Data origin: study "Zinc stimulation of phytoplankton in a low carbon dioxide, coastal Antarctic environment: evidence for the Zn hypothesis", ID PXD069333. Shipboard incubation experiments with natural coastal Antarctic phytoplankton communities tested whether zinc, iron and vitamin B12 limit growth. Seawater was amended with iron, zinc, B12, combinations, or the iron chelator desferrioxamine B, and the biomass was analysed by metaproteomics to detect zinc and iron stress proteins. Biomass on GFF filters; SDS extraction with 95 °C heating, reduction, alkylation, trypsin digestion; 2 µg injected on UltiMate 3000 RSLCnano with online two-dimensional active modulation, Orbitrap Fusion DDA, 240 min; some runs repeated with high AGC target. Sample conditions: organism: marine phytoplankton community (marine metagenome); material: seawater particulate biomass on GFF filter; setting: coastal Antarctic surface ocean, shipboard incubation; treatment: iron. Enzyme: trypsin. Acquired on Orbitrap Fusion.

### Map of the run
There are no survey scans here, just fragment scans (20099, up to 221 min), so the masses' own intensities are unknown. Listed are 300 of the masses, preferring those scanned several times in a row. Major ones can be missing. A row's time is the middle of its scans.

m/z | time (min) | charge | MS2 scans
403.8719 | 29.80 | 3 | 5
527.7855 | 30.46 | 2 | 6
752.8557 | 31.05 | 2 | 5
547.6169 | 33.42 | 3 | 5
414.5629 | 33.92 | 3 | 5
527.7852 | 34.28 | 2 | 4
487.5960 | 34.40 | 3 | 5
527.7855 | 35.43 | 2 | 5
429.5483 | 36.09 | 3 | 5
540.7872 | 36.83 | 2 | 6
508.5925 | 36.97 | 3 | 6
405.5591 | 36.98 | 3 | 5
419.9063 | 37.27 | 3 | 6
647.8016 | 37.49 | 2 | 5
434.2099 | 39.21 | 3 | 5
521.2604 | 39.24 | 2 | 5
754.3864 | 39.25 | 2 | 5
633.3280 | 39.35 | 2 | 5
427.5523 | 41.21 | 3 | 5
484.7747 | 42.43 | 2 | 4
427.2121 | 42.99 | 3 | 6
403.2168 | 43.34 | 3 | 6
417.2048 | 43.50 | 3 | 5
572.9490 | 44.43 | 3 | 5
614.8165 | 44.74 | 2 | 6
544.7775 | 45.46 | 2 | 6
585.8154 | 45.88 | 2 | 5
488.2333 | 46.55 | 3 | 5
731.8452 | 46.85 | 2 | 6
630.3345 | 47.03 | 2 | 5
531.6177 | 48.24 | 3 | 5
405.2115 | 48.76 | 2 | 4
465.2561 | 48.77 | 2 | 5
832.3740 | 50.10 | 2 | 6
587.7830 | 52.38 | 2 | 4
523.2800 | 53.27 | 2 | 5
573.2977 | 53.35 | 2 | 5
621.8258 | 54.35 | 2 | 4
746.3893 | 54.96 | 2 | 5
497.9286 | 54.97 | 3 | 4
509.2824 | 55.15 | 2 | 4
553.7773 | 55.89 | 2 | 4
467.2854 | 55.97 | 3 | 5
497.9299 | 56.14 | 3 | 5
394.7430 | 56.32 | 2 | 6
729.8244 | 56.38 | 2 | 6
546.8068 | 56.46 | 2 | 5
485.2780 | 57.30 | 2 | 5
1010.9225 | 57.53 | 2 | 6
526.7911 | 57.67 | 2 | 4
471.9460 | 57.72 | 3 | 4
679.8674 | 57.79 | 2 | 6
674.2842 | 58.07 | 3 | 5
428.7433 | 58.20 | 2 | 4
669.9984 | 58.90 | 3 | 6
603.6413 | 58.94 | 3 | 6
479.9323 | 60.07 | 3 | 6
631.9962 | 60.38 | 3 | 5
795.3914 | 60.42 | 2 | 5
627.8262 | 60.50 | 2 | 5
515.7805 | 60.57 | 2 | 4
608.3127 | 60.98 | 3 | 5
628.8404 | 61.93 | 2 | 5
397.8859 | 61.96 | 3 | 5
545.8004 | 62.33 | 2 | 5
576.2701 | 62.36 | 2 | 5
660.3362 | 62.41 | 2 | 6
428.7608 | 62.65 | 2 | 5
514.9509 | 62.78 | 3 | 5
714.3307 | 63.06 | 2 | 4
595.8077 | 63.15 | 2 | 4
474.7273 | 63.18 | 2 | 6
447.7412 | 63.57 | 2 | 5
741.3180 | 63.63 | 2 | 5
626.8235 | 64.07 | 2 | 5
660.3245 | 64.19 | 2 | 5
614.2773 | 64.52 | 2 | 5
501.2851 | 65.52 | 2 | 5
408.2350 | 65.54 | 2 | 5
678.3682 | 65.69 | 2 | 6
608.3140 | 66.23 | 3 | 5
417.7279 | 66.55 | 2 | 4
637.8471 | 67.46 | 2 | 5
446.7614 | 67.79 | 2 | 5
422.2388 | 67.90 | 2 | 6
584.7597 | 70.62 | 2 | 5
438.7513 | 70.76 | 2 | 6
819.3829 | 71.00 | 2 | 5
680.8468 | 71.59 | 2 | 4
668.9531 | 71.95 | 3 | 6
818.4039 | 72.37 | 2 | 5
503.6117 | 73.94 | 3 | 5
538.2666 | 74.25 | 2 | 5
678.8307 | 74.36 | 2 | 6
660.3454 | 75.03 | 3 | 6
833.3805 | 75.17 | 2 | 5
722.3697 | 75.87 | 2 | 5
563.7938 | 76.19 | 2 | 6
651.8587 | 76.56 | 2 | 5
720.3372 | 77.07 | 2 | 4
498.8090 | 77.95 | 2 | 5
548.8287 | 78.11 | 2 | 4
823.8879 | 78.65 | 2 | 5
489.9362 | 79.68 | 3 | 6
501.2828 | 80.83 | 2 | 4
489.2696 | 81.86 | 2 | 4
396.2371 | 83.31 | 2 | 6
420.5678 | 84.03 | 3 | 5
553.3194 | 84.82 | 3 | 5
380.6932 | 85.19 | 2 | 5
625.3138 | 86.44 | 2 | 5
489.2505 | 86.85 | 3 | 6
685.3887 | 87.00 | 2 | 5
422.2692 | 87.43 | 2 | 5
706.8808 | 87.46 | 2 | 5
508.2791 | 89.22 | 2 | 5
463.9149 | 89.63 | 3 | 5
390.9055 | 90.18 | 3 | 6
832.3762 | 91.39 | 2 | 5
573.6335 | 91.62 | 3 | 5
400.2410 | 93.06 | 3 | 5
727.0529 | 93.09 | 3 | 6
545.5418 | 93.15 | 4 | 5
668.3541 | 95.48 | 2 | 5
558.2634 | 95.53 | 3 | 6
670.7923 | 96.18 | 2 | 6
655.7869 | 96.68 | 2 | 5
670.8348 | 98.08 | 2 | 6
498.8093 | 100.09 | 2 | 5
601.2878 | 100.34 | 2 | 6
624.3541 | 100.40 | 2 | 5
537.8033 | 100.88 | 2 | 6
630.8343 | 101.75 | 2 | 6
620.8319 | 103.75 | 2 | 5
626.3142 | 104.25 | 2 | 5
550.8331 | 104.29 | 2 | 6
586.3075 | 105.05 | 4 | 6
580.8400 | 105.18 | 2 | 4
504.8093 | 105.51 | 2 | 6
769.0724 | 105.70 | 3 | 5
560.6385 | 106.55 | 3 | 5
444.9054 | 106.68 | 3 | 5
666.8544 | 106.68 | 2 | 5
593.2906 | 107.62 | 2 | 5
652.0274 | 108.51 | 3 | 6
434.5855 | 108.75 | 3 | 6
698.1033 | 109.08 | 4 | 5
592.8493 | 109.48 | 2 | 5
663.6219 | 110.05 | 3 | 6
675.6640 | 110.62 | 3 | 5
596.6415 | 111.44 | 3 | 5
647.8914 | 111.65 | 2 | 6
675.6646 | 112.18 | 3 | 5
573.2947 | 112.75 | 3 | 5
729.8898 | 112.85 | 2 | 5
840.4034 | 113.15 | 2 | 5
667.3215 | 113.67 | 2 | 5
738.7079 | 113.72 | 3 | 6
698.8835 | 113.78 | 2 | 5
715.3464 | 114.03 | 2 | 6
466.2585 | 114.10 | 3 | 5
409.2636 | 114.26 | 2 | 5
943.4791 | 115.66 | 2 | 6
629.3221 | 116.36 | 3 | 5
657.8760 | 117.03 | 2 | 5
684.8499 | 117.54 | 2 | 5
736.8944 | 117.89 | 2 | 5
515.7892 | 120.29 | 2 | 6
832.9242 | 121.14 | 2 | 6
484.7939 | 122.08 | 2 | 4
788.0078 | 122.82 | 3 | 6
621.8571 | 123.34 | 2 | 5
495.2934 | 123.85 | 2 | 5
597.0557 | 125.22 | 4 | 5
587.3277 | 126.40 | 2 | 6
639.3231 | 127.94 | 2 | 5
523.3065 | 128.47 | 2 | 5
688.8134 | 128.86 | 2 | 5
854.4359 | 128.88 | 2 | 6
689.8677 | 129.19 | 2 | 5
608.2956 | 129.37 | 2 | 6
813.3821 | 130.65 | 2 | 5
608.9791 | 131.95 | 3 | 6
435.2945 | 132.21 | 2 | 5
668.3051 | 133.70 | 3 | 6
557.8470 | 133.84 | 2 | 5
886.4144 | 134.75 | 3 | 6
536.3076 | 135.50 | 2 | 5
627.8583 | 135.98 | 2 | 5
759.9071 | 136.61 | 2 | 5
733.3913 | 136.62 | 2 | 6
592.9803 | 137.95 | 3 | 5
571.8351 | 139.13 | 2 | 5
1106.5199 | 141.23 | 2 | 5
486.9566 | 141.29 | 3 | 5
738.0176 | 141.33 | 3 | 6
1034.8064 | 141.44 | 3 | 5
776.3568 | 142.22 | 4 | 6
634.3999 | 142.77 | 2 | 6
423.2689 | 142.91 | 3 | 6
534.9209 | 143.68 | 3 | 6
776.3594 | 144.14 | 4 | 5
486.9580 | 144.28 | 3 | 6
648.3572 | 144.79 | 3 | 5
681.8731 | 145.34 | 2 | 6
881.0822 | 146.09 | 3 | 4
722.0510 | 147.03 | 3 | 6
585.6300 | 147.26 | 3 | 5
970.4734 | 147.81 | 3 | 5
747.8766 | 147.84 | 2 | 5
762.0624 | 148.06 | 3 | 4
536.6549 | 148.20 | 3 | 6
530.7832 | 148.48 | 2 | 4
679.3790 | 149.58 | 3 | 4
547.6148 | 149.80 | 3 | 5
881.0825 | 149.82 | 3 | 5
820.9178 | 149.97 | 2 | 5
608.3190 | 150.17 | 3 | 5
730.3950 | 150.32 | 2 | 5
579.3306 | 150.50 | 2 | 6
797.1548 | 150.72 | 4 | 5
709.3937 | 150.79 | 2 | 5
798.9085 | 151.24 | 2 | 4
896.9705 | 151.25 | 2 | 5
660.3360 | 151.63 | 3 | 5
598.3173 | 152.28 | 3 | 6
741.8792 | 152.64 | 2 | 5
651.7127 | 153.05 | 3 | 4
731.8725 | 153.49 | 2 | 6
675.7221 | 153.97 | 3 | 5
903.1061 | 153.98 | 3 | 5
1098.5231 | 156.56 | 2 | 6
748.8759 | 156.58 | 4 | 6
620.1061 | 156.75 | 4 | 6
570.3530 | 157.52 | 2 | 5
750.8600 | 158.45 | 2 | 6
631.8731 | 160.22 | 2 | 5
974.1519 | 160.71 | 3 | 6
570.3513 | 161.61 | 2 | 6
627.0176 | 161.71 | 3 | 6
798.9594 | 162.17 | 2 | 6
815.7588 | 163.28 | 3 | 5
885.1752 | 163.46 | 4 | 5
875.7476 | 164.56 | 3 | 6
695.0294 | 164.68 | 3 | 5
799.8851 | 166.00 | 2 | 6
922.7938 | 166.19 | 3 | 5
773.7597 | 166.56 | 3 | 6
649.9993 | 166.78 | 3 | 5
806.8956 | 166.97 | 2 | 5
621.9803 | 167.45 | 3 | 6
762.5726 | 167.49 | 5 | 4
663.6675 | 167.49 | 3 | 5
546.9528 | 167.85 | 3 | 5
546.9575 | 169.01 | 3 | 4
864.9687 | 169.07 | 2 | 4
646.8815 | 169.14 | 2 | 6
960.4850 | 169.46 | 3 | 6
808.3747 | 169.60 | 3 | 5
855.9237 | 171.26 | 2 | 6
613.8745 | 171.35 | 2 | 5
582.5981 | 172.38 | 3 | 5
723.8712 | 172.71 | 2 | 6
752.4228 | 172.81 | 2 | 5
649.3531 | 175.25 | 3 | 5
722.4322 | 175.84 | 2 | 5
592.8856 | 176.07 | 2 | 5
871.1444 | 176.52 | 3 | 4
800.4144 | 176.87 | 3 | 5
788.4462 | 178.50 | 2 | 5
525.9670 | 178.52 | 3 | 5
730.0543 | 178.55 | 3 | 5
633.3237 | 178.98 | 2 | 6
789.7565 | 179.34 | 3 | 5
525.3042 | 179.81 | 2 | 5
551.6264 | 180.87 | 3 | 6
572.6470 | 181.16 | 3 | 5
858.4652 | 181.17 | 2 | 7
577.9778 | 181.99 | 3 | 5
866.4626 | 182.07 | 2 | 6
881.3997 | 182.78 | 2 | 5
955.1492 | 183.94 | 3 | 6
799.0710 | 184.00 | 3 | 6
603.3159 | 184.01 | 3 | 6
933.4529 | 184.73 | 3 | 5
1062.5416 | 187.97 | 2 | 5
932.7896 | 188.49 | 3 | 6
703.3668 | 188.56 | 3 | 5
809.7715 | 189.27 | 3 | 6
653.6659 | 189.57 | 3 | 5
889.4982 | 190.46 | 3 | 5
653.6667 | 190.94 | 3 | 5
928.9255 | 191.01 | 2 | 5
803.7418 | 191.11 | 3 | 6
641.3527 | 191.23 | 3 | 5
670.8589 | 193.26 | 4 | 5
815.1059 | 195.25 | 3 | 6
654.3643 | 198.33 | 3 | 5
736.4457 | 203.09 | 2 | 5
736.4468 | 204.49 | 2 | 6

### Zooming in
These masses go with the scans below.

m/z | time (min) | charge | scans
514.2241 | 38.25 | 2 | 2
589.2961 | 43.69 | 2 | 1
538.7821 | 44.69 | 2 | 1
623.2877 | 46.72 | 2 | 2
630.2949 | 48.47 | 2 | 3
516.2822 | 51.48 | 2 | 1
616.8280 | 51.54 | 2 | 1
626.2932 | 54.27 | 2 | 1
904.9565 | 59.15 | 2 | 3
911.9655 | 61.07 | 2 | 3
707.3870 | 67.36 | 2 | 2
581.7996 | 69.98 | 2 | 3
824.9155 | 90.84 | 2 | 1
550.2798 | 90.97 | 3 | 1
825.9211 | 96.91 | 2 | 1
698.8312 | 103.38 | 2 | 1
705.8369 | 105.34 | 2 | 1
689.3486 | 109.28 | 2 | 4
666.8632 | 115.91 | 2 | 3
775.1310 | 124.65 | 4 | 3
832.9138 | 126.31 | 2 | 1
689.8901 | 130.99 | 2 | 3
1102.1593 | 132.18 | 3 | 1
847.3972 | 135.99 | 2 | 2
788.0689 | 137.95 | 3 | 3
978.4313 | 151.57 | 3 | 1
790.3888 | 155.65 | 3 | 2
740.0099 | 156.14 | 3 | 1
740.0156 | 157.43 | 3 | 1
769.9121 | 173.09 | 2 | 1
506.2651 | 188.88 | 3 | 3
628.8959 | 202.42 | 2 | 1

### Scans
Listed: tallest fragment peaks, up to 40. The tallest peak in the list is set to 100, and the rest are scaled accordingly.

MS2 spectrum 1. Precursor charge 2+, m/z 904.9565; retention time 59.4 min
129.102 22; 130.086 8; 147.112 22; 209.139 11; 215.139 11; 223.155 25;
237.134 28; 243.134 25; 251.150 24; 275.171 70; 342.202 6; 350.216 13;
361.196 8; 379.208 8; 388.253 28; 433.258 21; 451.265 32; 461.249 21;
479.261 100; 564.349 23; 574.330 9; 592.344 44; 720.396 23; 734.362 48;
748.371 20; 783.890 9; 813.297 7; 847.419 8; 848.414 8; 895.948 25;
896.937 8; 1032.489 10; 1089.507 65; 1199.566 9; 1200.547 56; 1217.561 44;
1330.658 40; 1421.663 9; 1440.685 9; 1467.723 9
Annotation: 129.102 -> y1-H2O, 130.086 -> y1-NH3, 147.112 -> y1, 209.139 -> internal-VH-CO, 215.139 -> a2, 223.155 -> internal-HI-CO, 237.134 -> internal-VH, 243.134 -> b2, 251.150 -> internal-HI, 275.171 -> y3, 342.202 -> b3, 350.216 -> internal-IVH, 379.208 -> internal-HIQ, 388.253 -> y4, 451.265 -> a4, 461.249 -> b4-H2O, 479.261 -> b4, 564.349 -> a5, 574.330 -> b5-H2O, 592.344 -> b5, 720.396 -> b6, 734.362 -> y14 2+, 783.890 -> y15 2+, 847.419 -> y8, 895.948 -> p-H2O 2+, 1032.489 -> y10, 1089.507 -> y11, 1200.547 -> y12-NH3, 1217.561 -> y12, 1330.658 -> y13, 1421.663 -> b13, 1467.723 -> y14
What it could be:
- EIVHIQGGQC[Carbamidomethyl]GNQIGAK (0.50)
- ELVHIQGGQC[Carbamidomethyl]GNQIGAK (0.50)

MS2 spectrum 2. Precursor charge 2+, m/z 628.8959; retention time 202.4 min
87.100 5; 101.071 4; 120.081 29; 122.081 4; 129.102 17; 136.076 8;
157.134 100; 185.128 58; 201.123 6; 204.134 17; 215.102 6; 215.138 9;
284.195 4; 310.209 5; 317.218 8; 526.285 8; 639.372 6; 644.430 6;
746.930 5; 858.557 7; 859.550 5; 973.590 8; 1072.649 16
Annotation: 129.102 -> y1-H2O, 157.134 -> a2, 185.128 -> b2, 204.134 -> y2, 215.102 -> internal-VD, 215.138 -> internal-TL, 284.195 -> b3, 317.218 -> y3, 644.430 -> y6, 858.557 -> y8, 973.590 -> y9, 1072.649 -> y10
What it could be:
- AIVDTLLTIIGK (0.99)

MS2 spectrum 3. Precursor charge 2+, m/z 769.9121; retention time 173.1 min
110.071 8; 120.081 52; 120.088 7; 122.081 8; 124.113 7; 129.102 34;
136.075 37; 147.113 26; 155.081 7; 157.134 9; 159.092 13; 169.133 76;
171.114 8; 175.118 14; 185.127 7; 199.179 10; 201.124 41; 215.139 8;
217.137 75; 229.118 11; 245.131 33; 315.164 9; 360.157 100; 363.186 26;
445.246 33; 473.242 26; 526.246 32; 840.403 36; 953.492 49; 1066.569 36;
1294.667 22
Annotation: 129.102 -> y1-H2O, 136.075 -> Y immonium, 147.113 -> y1, 201.124 -> internal-SL, 217.137 -> a2, 229.118 -> internal-DI, 245.131 -> b2, 315.164 -> internal-INS, 360.157 -> b3, 363.186 -> y3, 445.246 -> a4, 473.242 -> b4, 526.246 -> y4, 840.403 -> y7, 953.492 -> y8, 1066.569 -> y9, 1294.667 -> y11
What it could be:
- LMDIIINSLYTDK (0.99)

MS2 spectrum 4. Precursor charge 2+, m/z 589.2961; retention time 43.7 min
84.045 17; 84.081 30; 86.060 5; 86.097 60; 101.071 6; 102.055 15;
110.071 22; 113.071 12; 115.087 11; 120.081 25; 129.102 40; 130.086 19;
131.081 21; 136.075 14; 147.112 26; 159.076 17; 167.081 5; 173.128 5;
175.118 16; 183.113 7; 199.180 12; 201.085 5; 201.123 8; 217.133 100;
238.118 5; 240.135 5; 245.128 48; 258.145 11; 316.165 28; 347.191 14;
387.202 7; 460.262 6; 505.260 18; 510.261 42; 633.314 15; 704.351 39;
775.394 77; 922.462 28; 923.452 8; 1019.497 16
Annotation: 84.045 -> E-H2O immonium, 84.081 -> K-NH3 immonium, 101.071 -> Q immonium, 102.055 -> E immonium, 120.081 -> F immonium, 129.102 -> y1-H2O, 130.086 -> y1-NH3, 131.081 -> a2, 147.112 -> y1, 159.076 -> b2, 201.085 -> internal-AE, 217.133 -> internal-PF-CO, 238.118 -> b3-H2O, 245.128 -> internal-PF, 258.145 -> y2-H2O, 316.165 -> internal-PFA, 347.191 -> y3, 387.202 -> internal-PFAA, 505.260 -> y5, 510.261 -> y10 2+, 633.314 -> y6, 704.351 -> y7, 775.394 -> y8, 922.462 -> y9
What it could be:
- GTPFAAQSAAEK (0.99)

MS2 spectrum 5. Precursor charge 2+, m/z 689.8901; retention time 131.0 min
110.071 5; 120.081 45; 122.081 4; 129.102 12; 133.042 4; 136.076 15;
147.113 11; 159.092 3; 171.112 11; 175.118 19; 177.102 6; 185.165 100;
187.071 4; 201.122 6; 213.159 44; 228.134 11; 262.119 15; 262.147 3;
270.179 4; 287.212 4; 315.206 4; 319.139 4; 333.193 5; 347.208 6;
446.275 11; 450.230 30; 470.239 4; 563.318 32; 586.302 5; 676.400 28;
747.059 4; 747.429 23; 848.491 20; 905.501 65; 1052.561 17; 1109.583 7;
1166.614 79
Annotation: 120.081 -> F immonium, 171.112 -> internal-LG, 175.118 -> y1, 185.165 -> a2, 201.122 -> internal-IS, 213.159 -> b2, 228.134 -> internal-LGG, 262.119 -> internal-GGF, 262.147 -> y2, 270.179 -> b3, 319.139 -> internal-GGFG, 450.230 -> y4, 563.318 -> y5, 676.400 -> y6, 747.429 -> y7, 848.491 -> y8, 905.501 -> y9, 1052.561 -> y10, 1109.583 -> y11, 1166.614 -> y12
What it could be:
- VLGGFGTAIISTSR (0.99)

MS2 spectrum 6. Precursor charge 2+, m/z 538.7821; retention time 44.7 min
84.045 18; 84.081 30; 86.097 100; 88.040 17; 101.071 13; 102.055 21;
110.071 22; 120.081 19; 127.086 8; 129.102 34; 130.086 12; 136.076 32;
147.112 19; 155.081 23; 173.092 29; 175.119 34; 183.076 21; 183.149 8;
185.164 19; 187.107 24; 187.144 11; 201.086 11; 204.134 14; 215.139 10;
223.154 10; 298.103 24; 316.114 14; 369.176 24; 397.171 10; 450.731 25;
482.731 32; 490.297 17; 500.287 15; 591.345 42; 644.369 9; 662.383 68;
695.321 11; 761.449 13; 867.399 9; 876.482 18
Annotation: 84.045 -> E-H2O immonium, 86.097 -> L/I immonium, 88.040 -> D immonium, 102.055 -> a1, 173.092 -> a2, 175.119 -> y1, 183.076 -> b2-H2O, 187.144 -> internal-TL-CO, 201.086 -> b2, 215.139 -> internal-TL, 298.103 -> b3-H2O, 316.114 -> b3, 397.171 -> b4-H2O, 490.297 -> y4, 591.345 -> y5, 644.369 -> y6-H2O, 662.383 -> y6, 761.449 -> y7, 876.482 -> y8
What it could be:
- EADVATTTLR (0.99)

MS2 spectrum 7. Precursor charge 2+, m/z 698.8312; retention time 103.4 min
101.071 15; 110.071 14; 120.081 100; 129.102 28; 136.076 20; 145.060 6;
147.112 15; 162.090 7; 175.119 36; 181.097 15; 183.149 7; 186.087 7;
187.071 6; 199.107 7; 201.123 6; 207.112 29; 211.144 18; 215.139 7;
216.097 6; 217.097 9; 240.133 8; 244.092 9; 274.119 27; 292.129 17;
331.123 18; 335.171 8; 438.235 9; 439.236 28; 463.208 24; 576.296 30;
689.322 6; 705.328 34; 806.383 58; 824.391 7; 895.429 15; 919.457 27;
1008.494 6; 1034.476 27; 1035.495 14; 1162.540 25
Annotation: 101.071 -> Q immonium, 120.081 -> F immonium, 145.060 -> internal-SG, 175.119 -> y1, 187.071 -> internal-AD, 207.112 -> a2, 215.139 -> internal-LT, 216.097 -> internal-SGA, 217.097 -> b2-H2O, 244.092 -> internal-GAD, 274.119 -> b3-H2O, 292.129 -> b3, 331.123 -> internal-SGAD, 463.208 -> y3, 576.296 -> y4, 705.328 -> y5, 806.383 -> y6, 919.457 -> y7, 1034.476 -> y8, 1162.540 -> y10
What it could be:
- FSGADLTEIC[Carbamidomethyl]QR (0.65)
- FSGADITEIC[Carbamidomethyl]QR (0.35)

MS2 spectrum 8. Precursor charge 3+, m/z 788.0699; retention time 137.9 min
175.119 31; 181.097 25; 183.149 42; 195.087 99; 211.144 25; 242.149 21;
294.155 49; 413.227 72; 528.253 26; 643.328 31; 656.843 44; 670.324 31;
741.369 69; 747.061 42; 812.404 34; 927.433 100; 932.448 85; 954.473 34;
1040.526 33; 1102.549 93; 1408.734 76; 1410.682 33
Annotation: 175.119 -> y1, 195.087 -> b2, 294.155 -> b3, 413.227 -> y3, 528.253 -> y4, 670.324 -> y6, 741.369 -> y7, 812.404 -> y8, 927.433 -> y9, 954.473 -> b9, 1040.526 -> y10, 1408.734 -> y14
What it could be:
- GHVVNSVNFPTAVLDAAAADHTR (0.99)

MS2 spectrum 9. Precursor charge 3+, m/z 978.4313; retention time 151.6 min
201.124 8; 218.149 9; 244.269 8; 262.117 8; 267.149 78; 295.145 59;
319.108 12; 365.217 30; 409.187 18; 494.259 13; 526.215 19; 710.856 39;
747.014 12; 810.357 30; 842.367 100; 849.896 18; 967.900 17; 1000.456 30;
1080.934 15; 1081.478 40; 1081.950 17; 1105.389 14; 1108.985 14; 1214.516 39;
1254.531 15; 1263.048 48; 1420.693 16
Annotation: 201.124 -> y2-NH3, 218.149 -> y2, 262.117 -> internal-FN, 267.149 -> a2, 295.145 -> b2, 365.217 -> y3, 409.187 -> b3, 494.259 -> y4, 526.215 -> internal-PPDTD, 710.856 -> y13 2+, 842.367 -> y23 3+, 849.896 -> y15 2+, 1000.456 -> y18 2+, 1214.516 -> y22 2+, 1254.531 -> y23-NH3 2+, 1263.048 -> y23 2+, 1420.693 -> y13
What it could be:
- FFNPPDTDGEDYDGGRDEEALVEFAK (0.90)

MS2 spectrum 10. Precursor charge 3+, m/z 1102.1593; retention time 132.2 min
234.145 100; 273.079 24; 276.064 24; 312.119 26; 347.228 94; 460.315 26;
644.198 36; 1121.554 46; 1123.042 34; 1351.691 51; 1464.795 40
Annotation: 234.145 -> y2, 276.064 -> internal-C[Carbamidomethyl]D, 312.119 -> b3-H2O, 347.228 -> y3, 460.315 -> y4, 644.198 -> b6-H2O, 1121.554 -> y23 2+, 1351.691 -> y15, 1464.795 -> y16
What it could be:
- EAEGC[Carbamidomethyl]DC[Carbamidomethyl]LQGFTM[Oxidation]THSLGGGTGSGM[Oxidation]GTLLISK (0.60)

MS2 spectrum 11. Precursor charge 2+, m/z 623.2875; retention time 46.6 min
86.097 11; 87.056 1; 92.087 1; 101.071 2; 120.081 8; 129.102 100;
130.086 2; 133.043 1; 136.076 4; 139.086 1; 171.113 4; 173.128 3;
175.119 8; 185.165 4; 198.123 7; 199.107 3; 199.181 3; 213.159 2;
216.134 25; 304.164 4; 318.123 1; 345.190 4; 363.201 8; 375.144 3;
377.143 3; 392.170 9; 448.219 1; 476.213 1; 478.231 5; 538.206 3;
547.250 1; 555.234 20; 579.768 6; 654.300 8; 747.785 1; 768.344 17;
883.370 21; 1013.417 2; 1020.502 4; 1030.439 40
Annotation: 87.056 -> N immonium, 120.081 -> F immonium, 133.043 -> C(cam) immonium, 136.076 -> Y immonium, 175.119 -> y1, 198.123 -> b2-H2O, 199.107 -> b2-NH3, 216.134 -> b2, 318.123 -> y2-NH3, 345.190 -> b3-H2O, 363.201 -> b3, 375.144 -> y3-NH3, 377.143 -> internal-FDN, 392.170 -> y3, 476.213 -> internal-FDNV, 478.231 -> b4, 538.206 -> y4-NH3, 555.234 -> y4, 579.768 -> y9 2+, 654.300 -> y5, 768.344 -> y6, 883.370 -> y7, 1013.417 -> y8-NH3, 1030.439 -> y8
What it could be:
- SKFDNVYGC[Carbamidomethyl]R (0.99)

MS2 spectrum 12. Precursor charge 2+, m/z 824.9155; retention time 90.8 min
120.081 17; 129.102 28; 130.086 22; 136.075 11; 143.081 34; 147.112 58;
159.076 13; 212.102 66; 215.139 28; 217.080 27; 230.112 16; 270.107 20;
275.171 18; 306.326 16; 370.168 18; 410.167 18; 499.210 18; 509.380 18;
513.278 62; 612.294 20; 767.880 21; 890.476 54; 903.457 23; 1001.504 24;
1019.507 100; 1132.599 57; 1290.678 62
Annotation: 129.102 -> y1-H2O, 130.086 -> y1-NH3, 136.075 -> Y immonium, 143.081 -> b2, 147.112 -> y1, 159.076 -> internal-AS, 212.102 -> b3-H2O, 215.139 -> internal-TI, 217.080 -> internal-SE, 230.112 -> b3, 275.171 -> y3, 499.210 -> b6-H2O, 513.278 -> y5, 612.294 -> b7-H2O, 890.476 -> y8, 1001.504 -> y9-H2O, 1019.507 -> y9, 1132.599 -> y10, 1290.678 -> y12
What it could be:
- AASEGTIETYIHTGAK (0.99)

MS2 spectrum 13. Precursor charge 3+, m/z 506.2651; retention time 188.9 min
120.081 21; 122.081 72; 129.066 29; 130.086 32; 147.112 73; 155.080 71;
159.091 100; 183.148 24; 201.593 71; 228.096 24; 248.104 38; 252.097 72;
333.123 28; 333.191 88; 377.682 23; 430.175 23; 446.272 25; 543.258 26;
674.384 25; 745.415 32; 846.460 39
Annotation: 130.086 -> y1-NH3, 147.112 -> y1, 155.080 -> internal-GP, 159.091 -> W immonium, 248.104 -> a2, 333.123 -> b3, 333.191 -> y2, 430.175 -> b4, 446.272 -> y3, 543.258 -> b5, 674.384 -> y5, 745.415 -> y6, 846.460 -> y7
What it could be:
- TC[Propionamide]GPLQTALDLWK (0.70)

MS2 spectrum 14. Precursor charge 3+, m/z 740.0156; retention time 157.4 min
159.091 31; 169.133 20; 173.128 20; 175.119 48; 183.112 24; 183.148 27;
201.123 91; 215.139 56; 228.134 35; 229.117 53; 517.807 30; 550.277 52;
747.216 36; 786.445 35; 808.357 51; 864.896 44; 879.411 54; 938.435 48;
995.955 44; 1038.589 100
Annotation: 175.119 -> y1, 201.123 -> internal-LD-CO, 228.134 -> b3, 229.117 -> internal-LD, 550.277 -> y4, 808.357 -> y13 2+, 864.896 -> y14 2+, 879.411 -> y7, 938.435 -> y15 2+, 995.955 -> y16 2+
What it could be:
- GGLDFLKDDENINSQPFMR, carrying a sodium ion in place of a proton (+21.982 Da) at an undetermined site (0.40)

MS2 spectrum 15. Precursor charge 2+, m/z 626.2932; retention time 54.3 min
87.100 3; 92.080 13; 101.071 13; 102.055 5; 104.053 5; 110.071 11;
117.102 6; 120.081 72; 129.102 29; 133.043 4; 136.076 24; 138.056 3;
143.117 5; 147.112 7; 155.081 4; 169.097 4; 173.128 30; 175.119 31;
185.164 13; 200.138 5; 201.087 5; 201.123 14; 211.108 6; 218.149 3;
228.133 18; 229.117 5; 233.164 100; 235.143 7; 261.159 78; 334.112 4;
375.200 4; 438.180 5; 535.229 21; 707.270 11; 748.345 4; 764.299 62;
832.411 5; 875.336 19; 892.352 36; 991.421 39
Annotation: 101.071 -> Q immonium, 102.055 -> E immonium, 120.081 -> F immonium, 133.043 -> C(cam) immonium, 175.119 -> y1, 200.138 -> internal-VQ-CO, 201.087 -> internal-AE, 228.133 -> internal-VQ, 233.164 -> a2, 261.159 -> b2, 375.200 -> y3, 535.229 -> y4, 707.270 -> y6, 764.299 -> y7, 875.336 -> y8-NH3, 892.352 -> y8, 991.421 -> y9
What it could be:
- FIVQGGDC[Carbamidomethyl]AER (0.99)

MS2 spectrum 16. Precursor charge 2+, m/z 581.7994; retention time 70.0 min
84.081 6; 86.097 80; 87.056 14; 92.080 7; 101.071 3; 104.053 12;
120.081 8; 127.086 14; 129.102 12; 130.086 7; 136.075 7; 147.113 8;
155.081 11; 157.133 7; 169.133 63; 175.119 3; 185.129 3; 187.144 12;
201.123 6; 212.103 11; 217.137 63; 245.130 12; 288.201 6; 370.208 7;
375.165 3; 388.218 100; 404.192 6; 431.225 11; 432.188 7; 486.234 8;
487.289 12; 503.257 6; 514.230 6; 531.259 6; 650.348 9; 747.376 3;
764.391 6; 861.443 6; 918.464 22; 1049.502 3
Annotation: 84.081 -> K-NH3 immonium, 86.097 -> L/I immonium, 87.056 -> N immonium, 104.053 -> M immonium, 127.086 -> internal-GP-CO, 129.102 -> y1-H2O, 130.086 -> y1-NH3, 136.075 -> Y immonium, 147.113 -> y1, 155.081 -> internal-GP, 212.103 -> internal-PN, 217.137 -> a2, 245.130 -> b2, 370.208 -> y4-H2O, 375.165 -> internal-PNY, 388.218 -> y4, 431.225 -> y8 2+, 432.188 -> internal-GPNY, 487.289 -> y5, 650.348 -> y6, 764.391 -> y7, 861.443 -> y8, 918.464 -> y9, 1049.502 -> y10
What it could be:
- IMGPNYVPGSK (0.99)

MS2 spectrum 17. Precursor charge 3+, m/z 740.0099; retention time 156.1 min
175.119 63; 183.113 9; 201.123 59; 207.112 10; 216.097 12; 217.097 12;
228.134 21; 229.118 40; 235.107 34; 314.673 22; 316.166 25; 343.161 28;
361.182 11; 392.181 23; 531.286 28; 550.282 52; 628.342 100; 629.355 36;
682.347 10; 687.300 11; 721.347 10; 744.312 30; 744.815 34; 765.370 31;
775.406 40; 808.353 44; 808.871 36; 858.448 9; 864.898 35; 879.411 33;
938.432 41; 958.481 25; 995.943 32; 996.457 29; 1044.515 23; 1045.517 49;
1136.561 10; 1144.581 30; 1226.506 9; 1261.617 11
Annotation: 175.119 -> y1, 228.134 -> b3, 343.161 -> b4, 550.282 -> y4, 744.312 -> y12 2+, 744.815 -> y12 2+ iso1, 765.370 -> y6, 808.353 -> y13 2+, 864.898 -> y14 2+, 879.411 -> y7, 938.432 -> y15 2+, 995.943 -> y16 2+
What it could be:
- GGLDFLKDDENINSQPFMR with a sodium ion in place of a proton (+21.982 Da); the site is not settled (0.90)

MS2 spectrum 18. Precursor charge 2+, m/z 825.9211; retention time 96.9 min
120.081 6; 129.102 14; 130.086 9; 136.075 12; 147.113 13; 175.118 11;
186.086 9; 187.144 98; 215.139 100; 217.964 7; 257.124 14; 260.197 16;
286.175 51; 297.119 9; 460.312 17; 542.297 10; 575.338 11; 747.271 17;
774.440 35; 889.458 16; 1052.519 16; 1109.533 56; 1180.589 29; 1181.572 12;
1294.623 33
Annotation: 129.102 -> y1-H2O, 130.086 -> y1-NH3, 136.075 -> Y immonium, 147.113 -> y1, 186.086 -> internal-AN, 187.144 -> a2, 215.139 -> b2, 257.124 -> internal-AAN, 260.197 -> y2, 286.175 -> b3, 460.312 -> y4, 542.297 -> b6, 575.338 -> y5, 774.440 -> y7, 889.458 -> y8, 1052.519 -> y9, 1109.533 -> y10, 1180.589 -> y11, 1294.623 -> y12
What it could be:
- TLAANAGYDAQDSIIK (0.99)

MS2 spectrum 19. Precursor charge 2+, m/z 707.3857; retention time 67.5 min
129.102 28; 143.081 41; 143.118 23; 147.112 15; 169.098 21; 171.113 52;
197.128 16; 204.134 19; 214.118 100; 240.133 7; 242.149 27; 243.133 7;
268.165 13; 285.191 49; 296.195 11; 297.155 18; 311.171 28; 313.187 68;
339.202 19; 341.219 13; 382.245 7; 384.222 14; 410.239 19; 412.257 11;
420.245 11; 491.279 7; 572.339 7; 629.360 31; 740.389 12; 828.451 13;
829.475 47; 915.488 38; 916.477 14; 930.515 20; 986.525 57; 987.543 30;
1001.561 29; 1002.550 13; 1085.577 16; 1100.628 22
Annotation: 129.102 -> y1-H2O, 143.118 -> a2, 147.112 -> y1, 171.113 -> b2, 204.134 -> y2, 242.149 -> b3, 311.171 -> b4-H2O, 410.239 -> b5-H2O, 572.339 -> y6, 629.360 -> y7, 740.389 -> y8-NH3, 828.451 -> y9, 915.488 -> y10, 986.525 -> y11
What it could be:
- LGASVASAQGPTGLGK (0.90)

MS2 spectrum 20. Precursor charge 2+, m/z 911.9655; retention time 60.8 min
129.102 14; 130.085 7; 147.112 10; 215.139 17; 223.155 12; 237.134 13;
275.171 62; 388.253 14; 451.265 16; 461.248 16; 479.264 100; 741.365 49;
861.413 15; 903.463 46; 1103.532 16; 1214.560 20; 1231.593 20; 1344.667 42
Annotation: 129.102 -> y1-H2O, 130.085 -> y1-NH3, 147.112 -> y1, 215.139 -> a2, 237.134 -> internal-VH, 275.171 -> y3, 388.253 -> y4, 451.265 -> a4, 461.248 -> b4-H2O, 479.264 -> b4, 741.365 -> y14 2+, 903.463 -> p-NH3 2+, 1103.532 -> y11, 1214.560 -> y12-NH3, 1231.593 -> y12, 1344.667 -> y13
What it could be:
- EIVHLQAGQC[Carbamidomethyl]GNQIGAK (0.40)
- EIVHIQGGQC[Propionamide]GNQIGAK (0.25)
- ELVHIQGGQC[Propionamide]GNQIGAK (0.25)

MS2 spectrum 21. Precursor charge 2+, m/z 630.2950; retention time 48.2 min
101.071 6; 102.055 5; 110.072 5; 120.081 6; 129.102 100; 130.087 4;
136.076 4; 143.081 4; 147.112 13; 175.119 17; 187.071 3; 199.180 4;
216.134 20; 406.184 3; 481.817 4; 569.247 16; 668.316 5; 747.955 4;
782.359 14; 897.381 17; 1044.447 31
Relative to scan 11, this peptide measures about 14.01 Da heavier. The peaks in common include that scan's b2 and y1. Moved by the same mass: scan 11's y3 to 406.184, y4 to 569.247, y5 to 668.316, y6 to 782.359, y7 to 897.381.
Annotation: 120.081 -> F immonium, 136.076 -> Y immonium, 175.119 -> y1, 216.134 -> b2, 406.184 -> y3, 569.247 -> y4, 668.316 -> y5, 782.359 -> y6, 897.381 -> y7, 1044.447 -> y8
What it could be:
- SKFDNVYGC[Propionamide]R (0.60)

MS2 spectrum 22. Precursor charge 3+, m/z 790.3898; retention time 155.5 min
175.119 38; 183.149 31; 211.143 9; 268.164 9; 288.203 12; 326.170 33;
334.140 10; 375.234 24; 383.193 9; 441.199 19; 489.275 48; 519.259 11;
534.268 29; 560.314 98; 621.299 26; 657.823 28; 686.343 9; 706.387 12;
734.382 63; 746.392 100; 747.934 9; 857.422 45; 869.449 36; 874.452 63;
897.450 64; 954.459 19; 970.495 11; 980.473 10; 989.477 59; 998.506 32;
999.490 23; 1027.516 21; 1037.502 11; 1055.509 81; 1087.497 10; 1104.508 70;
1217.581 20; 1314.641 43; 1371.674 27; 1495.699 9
Annotation: 175.119 -> y1, 183.149 -> internal-PL-CO, 211.143 -> internal-PL, 268.164 -> internal-GPL, 288.203 -> y2, 326.170 -> internal-PLD, 375.234 -> y3, 383.193 -> internal-GPLD, 441.199 -> internal-PLDD, 489.275 -> y4, 519.259 -> b9-H2O 2+, 534.268 -> b4, 560.314 -> y5, 621.299 -> b5, 657.823 -> y11 2+, 686.343 -> y12 2+, 706.387 -> a6, 734.382 -> b6, 746.392 -> y6, 857.422 -> y7-NH3, 869.449 -> a7, 874.452 -> y7, 897.450 -> b7, 980.473 -> b8-H2O, 989.477 -> y8, 1027.516 -> a9, 1037.502 -> b9-H2O, 1055.509 -> b9, 1104.508 -> y9, 1217.581 -> y10, 1314.641 -> y11, 1371.674 -> y12, 1495.699 -> b13
What it could be:
- YRVDSLYTGPLDDQWANSIR (0.99)

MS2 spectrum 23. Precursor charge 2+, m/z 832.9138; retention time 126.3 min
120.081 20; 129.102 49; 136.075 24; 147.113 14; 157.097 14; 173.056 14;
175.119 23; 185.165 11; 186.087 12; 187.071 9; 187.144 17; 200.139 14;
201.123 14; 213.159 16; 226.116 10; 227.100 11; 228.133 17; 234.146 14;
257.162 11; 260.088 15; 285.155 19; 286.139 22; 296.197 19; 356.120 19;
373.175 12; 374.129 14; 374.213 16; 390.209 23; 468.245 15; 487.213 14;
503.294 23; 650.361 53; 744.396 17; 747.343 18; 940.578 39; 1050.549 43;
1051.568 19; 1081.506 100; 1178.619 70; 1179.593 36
Annotation: 120.081 -> F immonium, 173.056 -> b2, 175.119 -> y1, 260.088 -> b3, 356.120 -> b4-H2O, 374.129 -> b4, 390.209 -> y3, 487.213 -> b5, 503.294 -> y4, 650.361 -> y5, 1050.549 -> y9, 1178.619 -> y10
What it could be:
- DGSNIQDTALFINTR (0.99)

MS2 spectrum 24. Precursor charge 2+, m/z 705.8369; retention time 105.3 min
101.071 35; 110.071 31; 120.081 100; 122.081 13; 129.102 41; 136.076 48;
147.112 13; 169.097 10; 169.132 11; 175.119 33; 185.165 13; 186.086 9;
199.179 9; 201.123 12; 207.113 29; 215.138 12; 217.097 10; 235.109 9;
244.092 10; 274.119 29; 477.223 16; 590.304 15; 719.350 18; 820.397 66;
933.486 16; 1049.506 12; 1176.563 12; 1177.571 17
Annotation: 101.071 -> Q immonium, 120.081 -> F immonium, 175.119 -> y1, 207.113 -> a2, 215.138 -> internal-LT, 217.097 -> b2-H2O, 235.109 -> b2, 244.092 -> internal-GAD, 274.119 -> b3-H2O, 477.223 -> y3, 590.304 -> y4, 719.350 -> y5, 820.397 -> y6, 933.486 -> y7, 1176.563 -> y10, 1177.571 -> y10 iso1
What it could be:
- FSGADLTEIC[Propionamide]QR (0.45)
- FSGADITEIC[Propionamide]QR (0.30)

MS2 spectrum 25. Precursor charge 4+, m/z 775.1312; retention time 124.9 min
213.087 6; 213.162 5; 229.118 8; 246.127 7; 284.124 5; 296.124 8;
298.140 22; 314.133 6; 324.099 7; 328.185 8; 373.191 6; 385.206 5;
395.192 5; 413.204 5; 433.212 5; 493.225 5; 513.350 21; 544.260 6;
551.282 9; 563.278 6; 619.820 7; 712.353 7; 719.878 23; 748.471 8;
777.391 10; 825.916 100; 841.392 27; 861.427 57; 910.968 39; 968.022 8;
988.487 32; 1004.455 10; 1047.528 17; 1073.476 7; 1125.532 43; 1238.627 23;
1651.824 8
Annotation: 213.087 -> internal-DP, 213.162 -> internal-IV, 229.118 -> internal-VE, 284.124 -> internal-DPA, 296.124 -> internal-TDP-H2O, 298.140 -> internal-PAE, 314.133 -> internal-TDP, 324.099 -> internal-YC[Carbamidomethyl], 328.185 -> b3, 373.191 -> internal-C[Carbamidomethyl]IV, 413.204 -> internal-PDTV, 513.350 -> y4, 544.260 -> b5, 563.278 -> y9 2+, 619.820 -> y10 2+, 712.353 -> b7, 719.878 -> y12 2+, 777.391 -> y13 2+, 825.916 -> y14 2+, 841.392 -> b8, 861.427 -> y15 2+, 910.968 -> y16 2+, 988.487 -> y8, 1004.455 -> b9, 1047.528 -> y18 2+, 1125.532 -> y9, 1238.627 -> y10
What it could be:
- VVETDPAEYC[Carbamidomethyl]IVAPDTVIHC[Carbamidomethyl]EGEPIKR (0.99)

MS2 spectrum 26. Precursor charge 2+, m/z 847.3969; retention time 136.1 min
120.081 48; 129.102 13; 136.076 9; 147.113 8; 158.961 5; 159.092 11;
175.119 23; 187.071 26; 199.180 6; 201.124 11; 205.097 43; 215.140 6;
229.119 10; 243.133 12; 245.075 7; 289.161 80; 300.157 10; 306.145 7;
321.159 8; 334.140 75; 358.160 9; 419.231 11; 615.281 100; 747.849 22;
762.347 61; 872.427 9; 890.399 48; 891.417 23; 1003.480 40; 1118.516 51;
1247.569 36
Annotation: 120.081 -> F immonium, 175.119 -> y1, 187.071 -> internal-GE, 201.124 -> internal-DI-CO, 205.097 -> b2, 215.140 -> internal-EI-CO, 229.119 -> internal-DI, 243.133 -> internal-EI, 245.075 -> internal-ED, 289.161 -> y3, 306.145 -> a3, 334.140 -> b3, 358.160 -> internal-IED, 615.281 -> y6, 762.347 -> y7, 890.399 -> y8, 1003.480 -> y9, 1118.516 -> y10, 1247.569 -> y11
What it could be:
- FGEIEDIQFPNDGGR (0.99)

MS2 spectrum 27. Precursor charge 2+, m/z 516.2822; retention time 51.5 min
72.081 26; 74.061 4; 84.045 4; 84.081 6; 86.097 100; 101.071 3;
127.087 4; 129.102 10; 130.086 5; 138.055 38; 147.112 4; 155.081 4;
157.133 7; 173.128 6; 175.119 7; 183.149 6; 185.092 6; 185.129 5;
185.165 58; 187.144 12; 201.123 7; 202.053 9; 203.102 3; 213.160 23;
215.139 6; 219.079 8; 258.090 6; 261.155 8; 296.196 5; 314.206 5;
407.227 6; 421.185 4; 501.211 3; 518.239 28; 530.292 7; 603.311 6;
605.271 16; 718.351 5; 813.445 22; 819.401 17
Annotation: 72.081 -> V immonium, 74.061 -> T immonium, 84.081 -> K-NH3 immonium, 86.097 -> L/I immonium, 127.087 -> internal-PG-CO, 129.102 -> y1-H2O, 130.086 -> y1-NH3, 147.112 -> y1, 155.081 -> internal-PG, 173.128 -> internal-VT-CO, 185.165 -> a2, 201.123 -> internal-VT, 213.160 -> b2, 258.090 -> internal-C[Carbamidomethyl]P, 261.155 -> y3, 296.196 -> b3-H2O, 314.206 -> b3, 501.211 -> y5-NH3, 518.239 -> y5, 718.351 -> y7, 819.401 -> y8
What it could be:
- IVTSLC[Carbamidomethyl]PGGK (0.75)

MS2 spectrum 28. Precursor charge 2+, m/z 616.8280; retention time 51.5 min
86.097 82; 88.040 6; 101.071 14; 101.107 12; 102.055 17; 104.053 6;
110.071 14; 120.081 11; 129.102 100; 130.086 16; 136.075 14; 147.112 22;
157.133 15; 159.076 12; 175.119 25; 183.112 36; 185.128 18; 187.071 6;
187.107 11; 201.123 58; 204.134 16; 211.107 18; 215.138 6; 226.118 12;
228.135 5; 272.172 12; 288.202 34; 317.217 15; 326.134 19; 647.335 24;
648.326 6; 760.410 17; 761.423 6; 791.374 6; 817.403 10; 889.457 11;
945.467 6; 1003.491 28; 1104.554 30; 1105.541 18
Annotation: 86.097 -> L/I immonium, 101.107 -> a1, 102.055 -> E immonium, 175.119 -> y1, 288.202 -> y2, 647.335 -> y5, 760.410 -> y6, 889.457 -> y7, 945.467 -> b8, 1003.491 -> y8, 1104.554 -> y9
What it could be:
- KTNEITEELR (0.99)

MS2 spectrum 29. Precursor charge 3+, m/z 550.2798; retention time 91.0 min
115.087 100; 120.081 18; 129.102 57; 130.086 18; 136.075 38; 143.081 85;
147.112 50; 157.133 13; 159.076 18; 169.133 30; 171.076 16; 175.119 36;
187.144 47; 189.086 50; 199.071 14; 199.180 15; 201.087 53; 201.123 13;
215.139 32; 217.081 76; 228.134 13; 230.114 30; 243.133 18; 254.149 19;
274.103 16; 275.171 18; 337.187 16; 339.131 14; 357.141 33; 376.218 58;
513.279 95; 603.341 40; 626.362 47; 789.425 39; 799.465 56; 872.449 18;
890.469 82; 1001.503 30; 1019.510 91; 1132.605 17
The same neutral mass as scan 12, at another charge and at about the same time. Recurring here: that scan's b2, b3, y1, y3, y5, y8, y9 and y10.
Annotation: 115.087 -> a2, 129.102 -> y1-H2O, 130.086 -> y1-NH3, 136.075 -> Y immonium, 143.081 -> b2, 147.112 -> y1, 159.076 -> internal-AS, 187.144 -> internal-TI-CO, 189.086 -> internal-SE-CO, 199.071 -> internal-SE-H2O, 201.123 -> y2-NH3, 215.139 -> internal-TI, 217.081 -> internal-SE, 230.114 -> b3, 243.133 -> internal-IE, 274.103 -> internal-SEG, 275.171 -> y3, 376.218 -> y4, 513.279 -> y5, 626.362 -> y6, 789.425 -> y7, 890.469 -> y8, 1001.503 -> y9-H2O, 1019.510 -> y9, 1132.605 -> y10
What it could be:
- AASEGTIETYIHTGAK (0.99)

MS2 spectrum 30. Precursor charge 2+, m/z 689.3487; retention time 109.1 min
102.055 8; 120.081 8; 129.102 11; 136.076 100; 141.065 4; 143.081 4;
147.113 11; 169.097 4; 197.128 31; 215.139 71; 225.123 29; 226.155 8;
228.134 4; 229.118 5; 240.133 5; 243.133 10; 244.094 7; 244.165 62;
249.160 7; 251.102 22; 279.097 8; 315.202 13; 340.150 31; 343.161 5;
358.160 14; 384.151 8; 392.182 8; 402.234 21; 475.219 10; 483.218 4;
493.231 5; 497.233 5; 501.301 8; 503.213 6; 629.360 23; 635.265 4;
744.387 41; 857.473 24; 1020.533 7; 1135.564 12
Annotation: 102.055 -> a1, 129.102 -> y1-H2O, 136.076 -> Y immonium, 147.113 -> y1, 169.097 -> internal-AP, 215.139 -> a2, 225.123 -> b2-H2O, 226.155 -> y2-H2O, 228.134 -> internal-GAV, 229.118 -> internal-LD, 243.133 -> b2, 244.094 -> internal-DGA, 244.165 -> y2, 251.102 -> internal-DY-CO, 279.097 -> internal-DY, 315.202 -> y3, 340.150 -> b3-H2O, 343.161 -> internal-DGAV, 358.160 -> b3, 392.182 -> internal-LDY, 402.234 -> y4, 501.301 -> y5, 503.213 -> b4-H2O, 629.360 -> y7, 744.387 -> y8, 857.473 -> y9, 1020.533 -> y10, 1135.564 -> y11
What it could be:
- ELDYLDGAVSAPK (0.99)

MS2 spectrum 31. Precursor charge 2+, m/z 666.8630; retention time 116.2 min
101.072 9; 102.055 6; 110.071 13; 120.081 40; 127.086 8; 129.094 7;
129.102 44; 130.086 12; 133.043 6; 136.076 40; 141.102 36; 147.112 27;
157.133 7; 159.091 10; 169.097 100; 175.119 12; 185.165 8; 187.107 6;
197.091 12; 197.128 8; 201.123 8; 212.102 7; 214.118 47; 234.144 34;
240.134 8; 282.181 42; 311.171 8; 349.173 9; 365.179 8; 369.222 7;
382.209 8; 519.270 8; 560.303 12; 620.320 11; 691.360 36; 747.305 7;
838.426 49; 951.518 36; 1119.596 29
Annotation: 120.081 -> F immonium, 129.102 -> y1-H2O, 130.086 -> y1-NH3, 141.102 -> internal-PA-CO, 147.112 -> y1, 169.097 -> internal-PA, 197.091 -> b2-NH3, 212.102 -> internal-NP, 214.118 -> b2, 234.144 -> y2, 282.181 -> internal-PAL, 311.171 -> b3, 349.173 -> y3, 365.179 -> b4-NH3, 382.209 -> b4, 519.270 -> y5, 560.303 -> y11 2+, 620.320 -> y6, 691.360 -> y7, 838.426 -> y8, 951.518 -> y9, 1119.596 -> y11
What it could be:
- VNPALFATGIDSK (0.99)

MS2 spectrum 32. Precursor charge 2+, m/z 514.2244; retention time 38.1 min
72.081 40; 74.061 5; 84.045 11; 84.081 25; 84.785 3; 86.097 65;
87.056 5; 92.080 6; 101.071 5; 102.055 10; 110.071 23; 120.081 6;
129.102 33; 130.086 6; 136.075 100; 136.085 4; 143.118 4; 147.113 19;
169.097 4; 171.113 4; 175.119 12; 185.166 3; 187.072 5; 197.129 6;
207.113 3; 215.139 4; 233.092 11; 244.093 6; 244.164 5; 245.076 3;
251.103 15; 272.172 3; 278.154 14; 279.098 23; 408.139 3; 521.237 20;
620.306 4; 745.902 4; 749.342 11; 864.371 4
Annotation: 72.081 -> V immonium, 84.045 -> E-H2O immonium, 84.081 -> K-NH3 immonium, 102.055 -> E immonium, 129.102 -> y1-H2O, 130.086 -> y1-NH3, 136.075 -> Y immonium, 147.113 -> y1, 187.072 -> internal-GE, 244.093 -> internal-GGE, 245.076 -> internal-DE, 251.103 -> a2, 278.154 -> y2, 279.098 -> b2, 408.139 -> b3, 521.237 -> y5, 620.306 -> y6, 749.342 -> y7, 864.371 -> y8
What it could be:
- YDEVGGEMK (0.99)

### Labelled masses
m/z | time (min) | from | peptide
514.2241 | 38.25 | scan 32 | YDEVGGEMK
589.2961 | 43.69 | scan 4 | GTPFAAQSAAEK
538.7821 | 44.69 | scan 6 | EADVATTTLR
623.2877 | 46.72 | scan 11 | SKFDNVYGC[Carbamidomethyl]R
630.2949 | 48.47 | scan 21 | SKFDNVYGC[Propionamide]R (uncertain)
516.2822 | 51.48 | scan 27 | IVTSLC[Carbamidomethyl]PGGK (uncertain)
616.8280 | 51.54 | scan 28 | KTNEITEELR
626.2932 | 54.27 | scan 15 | FIVQGGDC[Carbamidomethyl]AER
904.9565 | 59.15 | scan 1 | EIVHIQGGQC[Carbamidomethyl]GNQIGAK (I or L uncertain)
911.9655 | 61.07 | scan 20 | EIVHLQAGQC[Carbamidomethyl]GNQIGAK (only a guess)
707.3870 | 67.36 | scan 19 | LGASVASAQGPTGLGK
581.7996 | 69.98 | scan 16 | IMGPNYVPGSK
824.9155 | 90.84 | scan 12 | AASEGTIETYIHTGAK
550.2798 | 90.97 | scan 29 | AASEGTIETYIHTGAK
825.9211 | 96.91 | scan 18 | TLAANAGYDAQDSIIK
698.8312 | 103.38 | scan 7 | FSGADLTEIC[Carbamidomethyl]QR (I or L uncertain)
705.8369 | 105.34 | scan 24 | FSGADLTEIC[Propionamide]QR (only a guess)
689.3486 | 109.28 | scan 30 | ELDYLDGAVSAPK
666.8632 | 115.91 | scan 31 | VNPALFATGIDSK
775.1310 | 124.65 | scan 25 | VVETDPAEYC[Carbamidomethyl]IVAPDTVIHC[Carbamidomethyl]EGEPIKR
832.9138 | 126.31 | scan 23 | DGSNIQDTALFINTR
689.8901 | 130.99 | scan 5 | VLGGFGTAIISTSR
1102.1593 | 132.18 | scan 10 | EAEGC[Carbamidomethyl]DC[Carbamidomethyl]LQGFTM[Oxidation]THSLGGGTGSGM[Oxidation]GTLLISK (uncertain)
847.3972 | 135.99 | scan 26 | FGEIEDIQFPNDGGR
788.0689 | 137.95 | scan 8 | GHVVNSVNFPTAVLDAAAADHTR
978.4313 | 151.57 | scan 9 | FFNPPDTDGEDYDGGRDEEALVEFAK
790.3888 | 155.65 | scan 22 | YRVDSLYTGPLDDQWANSIR
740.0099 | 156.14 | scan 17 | GGLDFLKDDENINSQPFMR, carrying a sodium ion in place of a proton (+21.982 Da) at an undetermined site
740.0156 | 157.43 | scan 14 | GGLDFLKDDENINSQPFMR plus a sodium ion in place of a proton (+21.982 Da), site not determined (only a guess)
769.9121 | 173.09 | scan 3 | LMDIIINSLYTDK
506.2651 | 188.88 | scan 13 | TC[Propionamide]GPLQTALDLWK (uncertain)
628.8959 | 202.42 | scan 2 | AIVDTLLTIIGK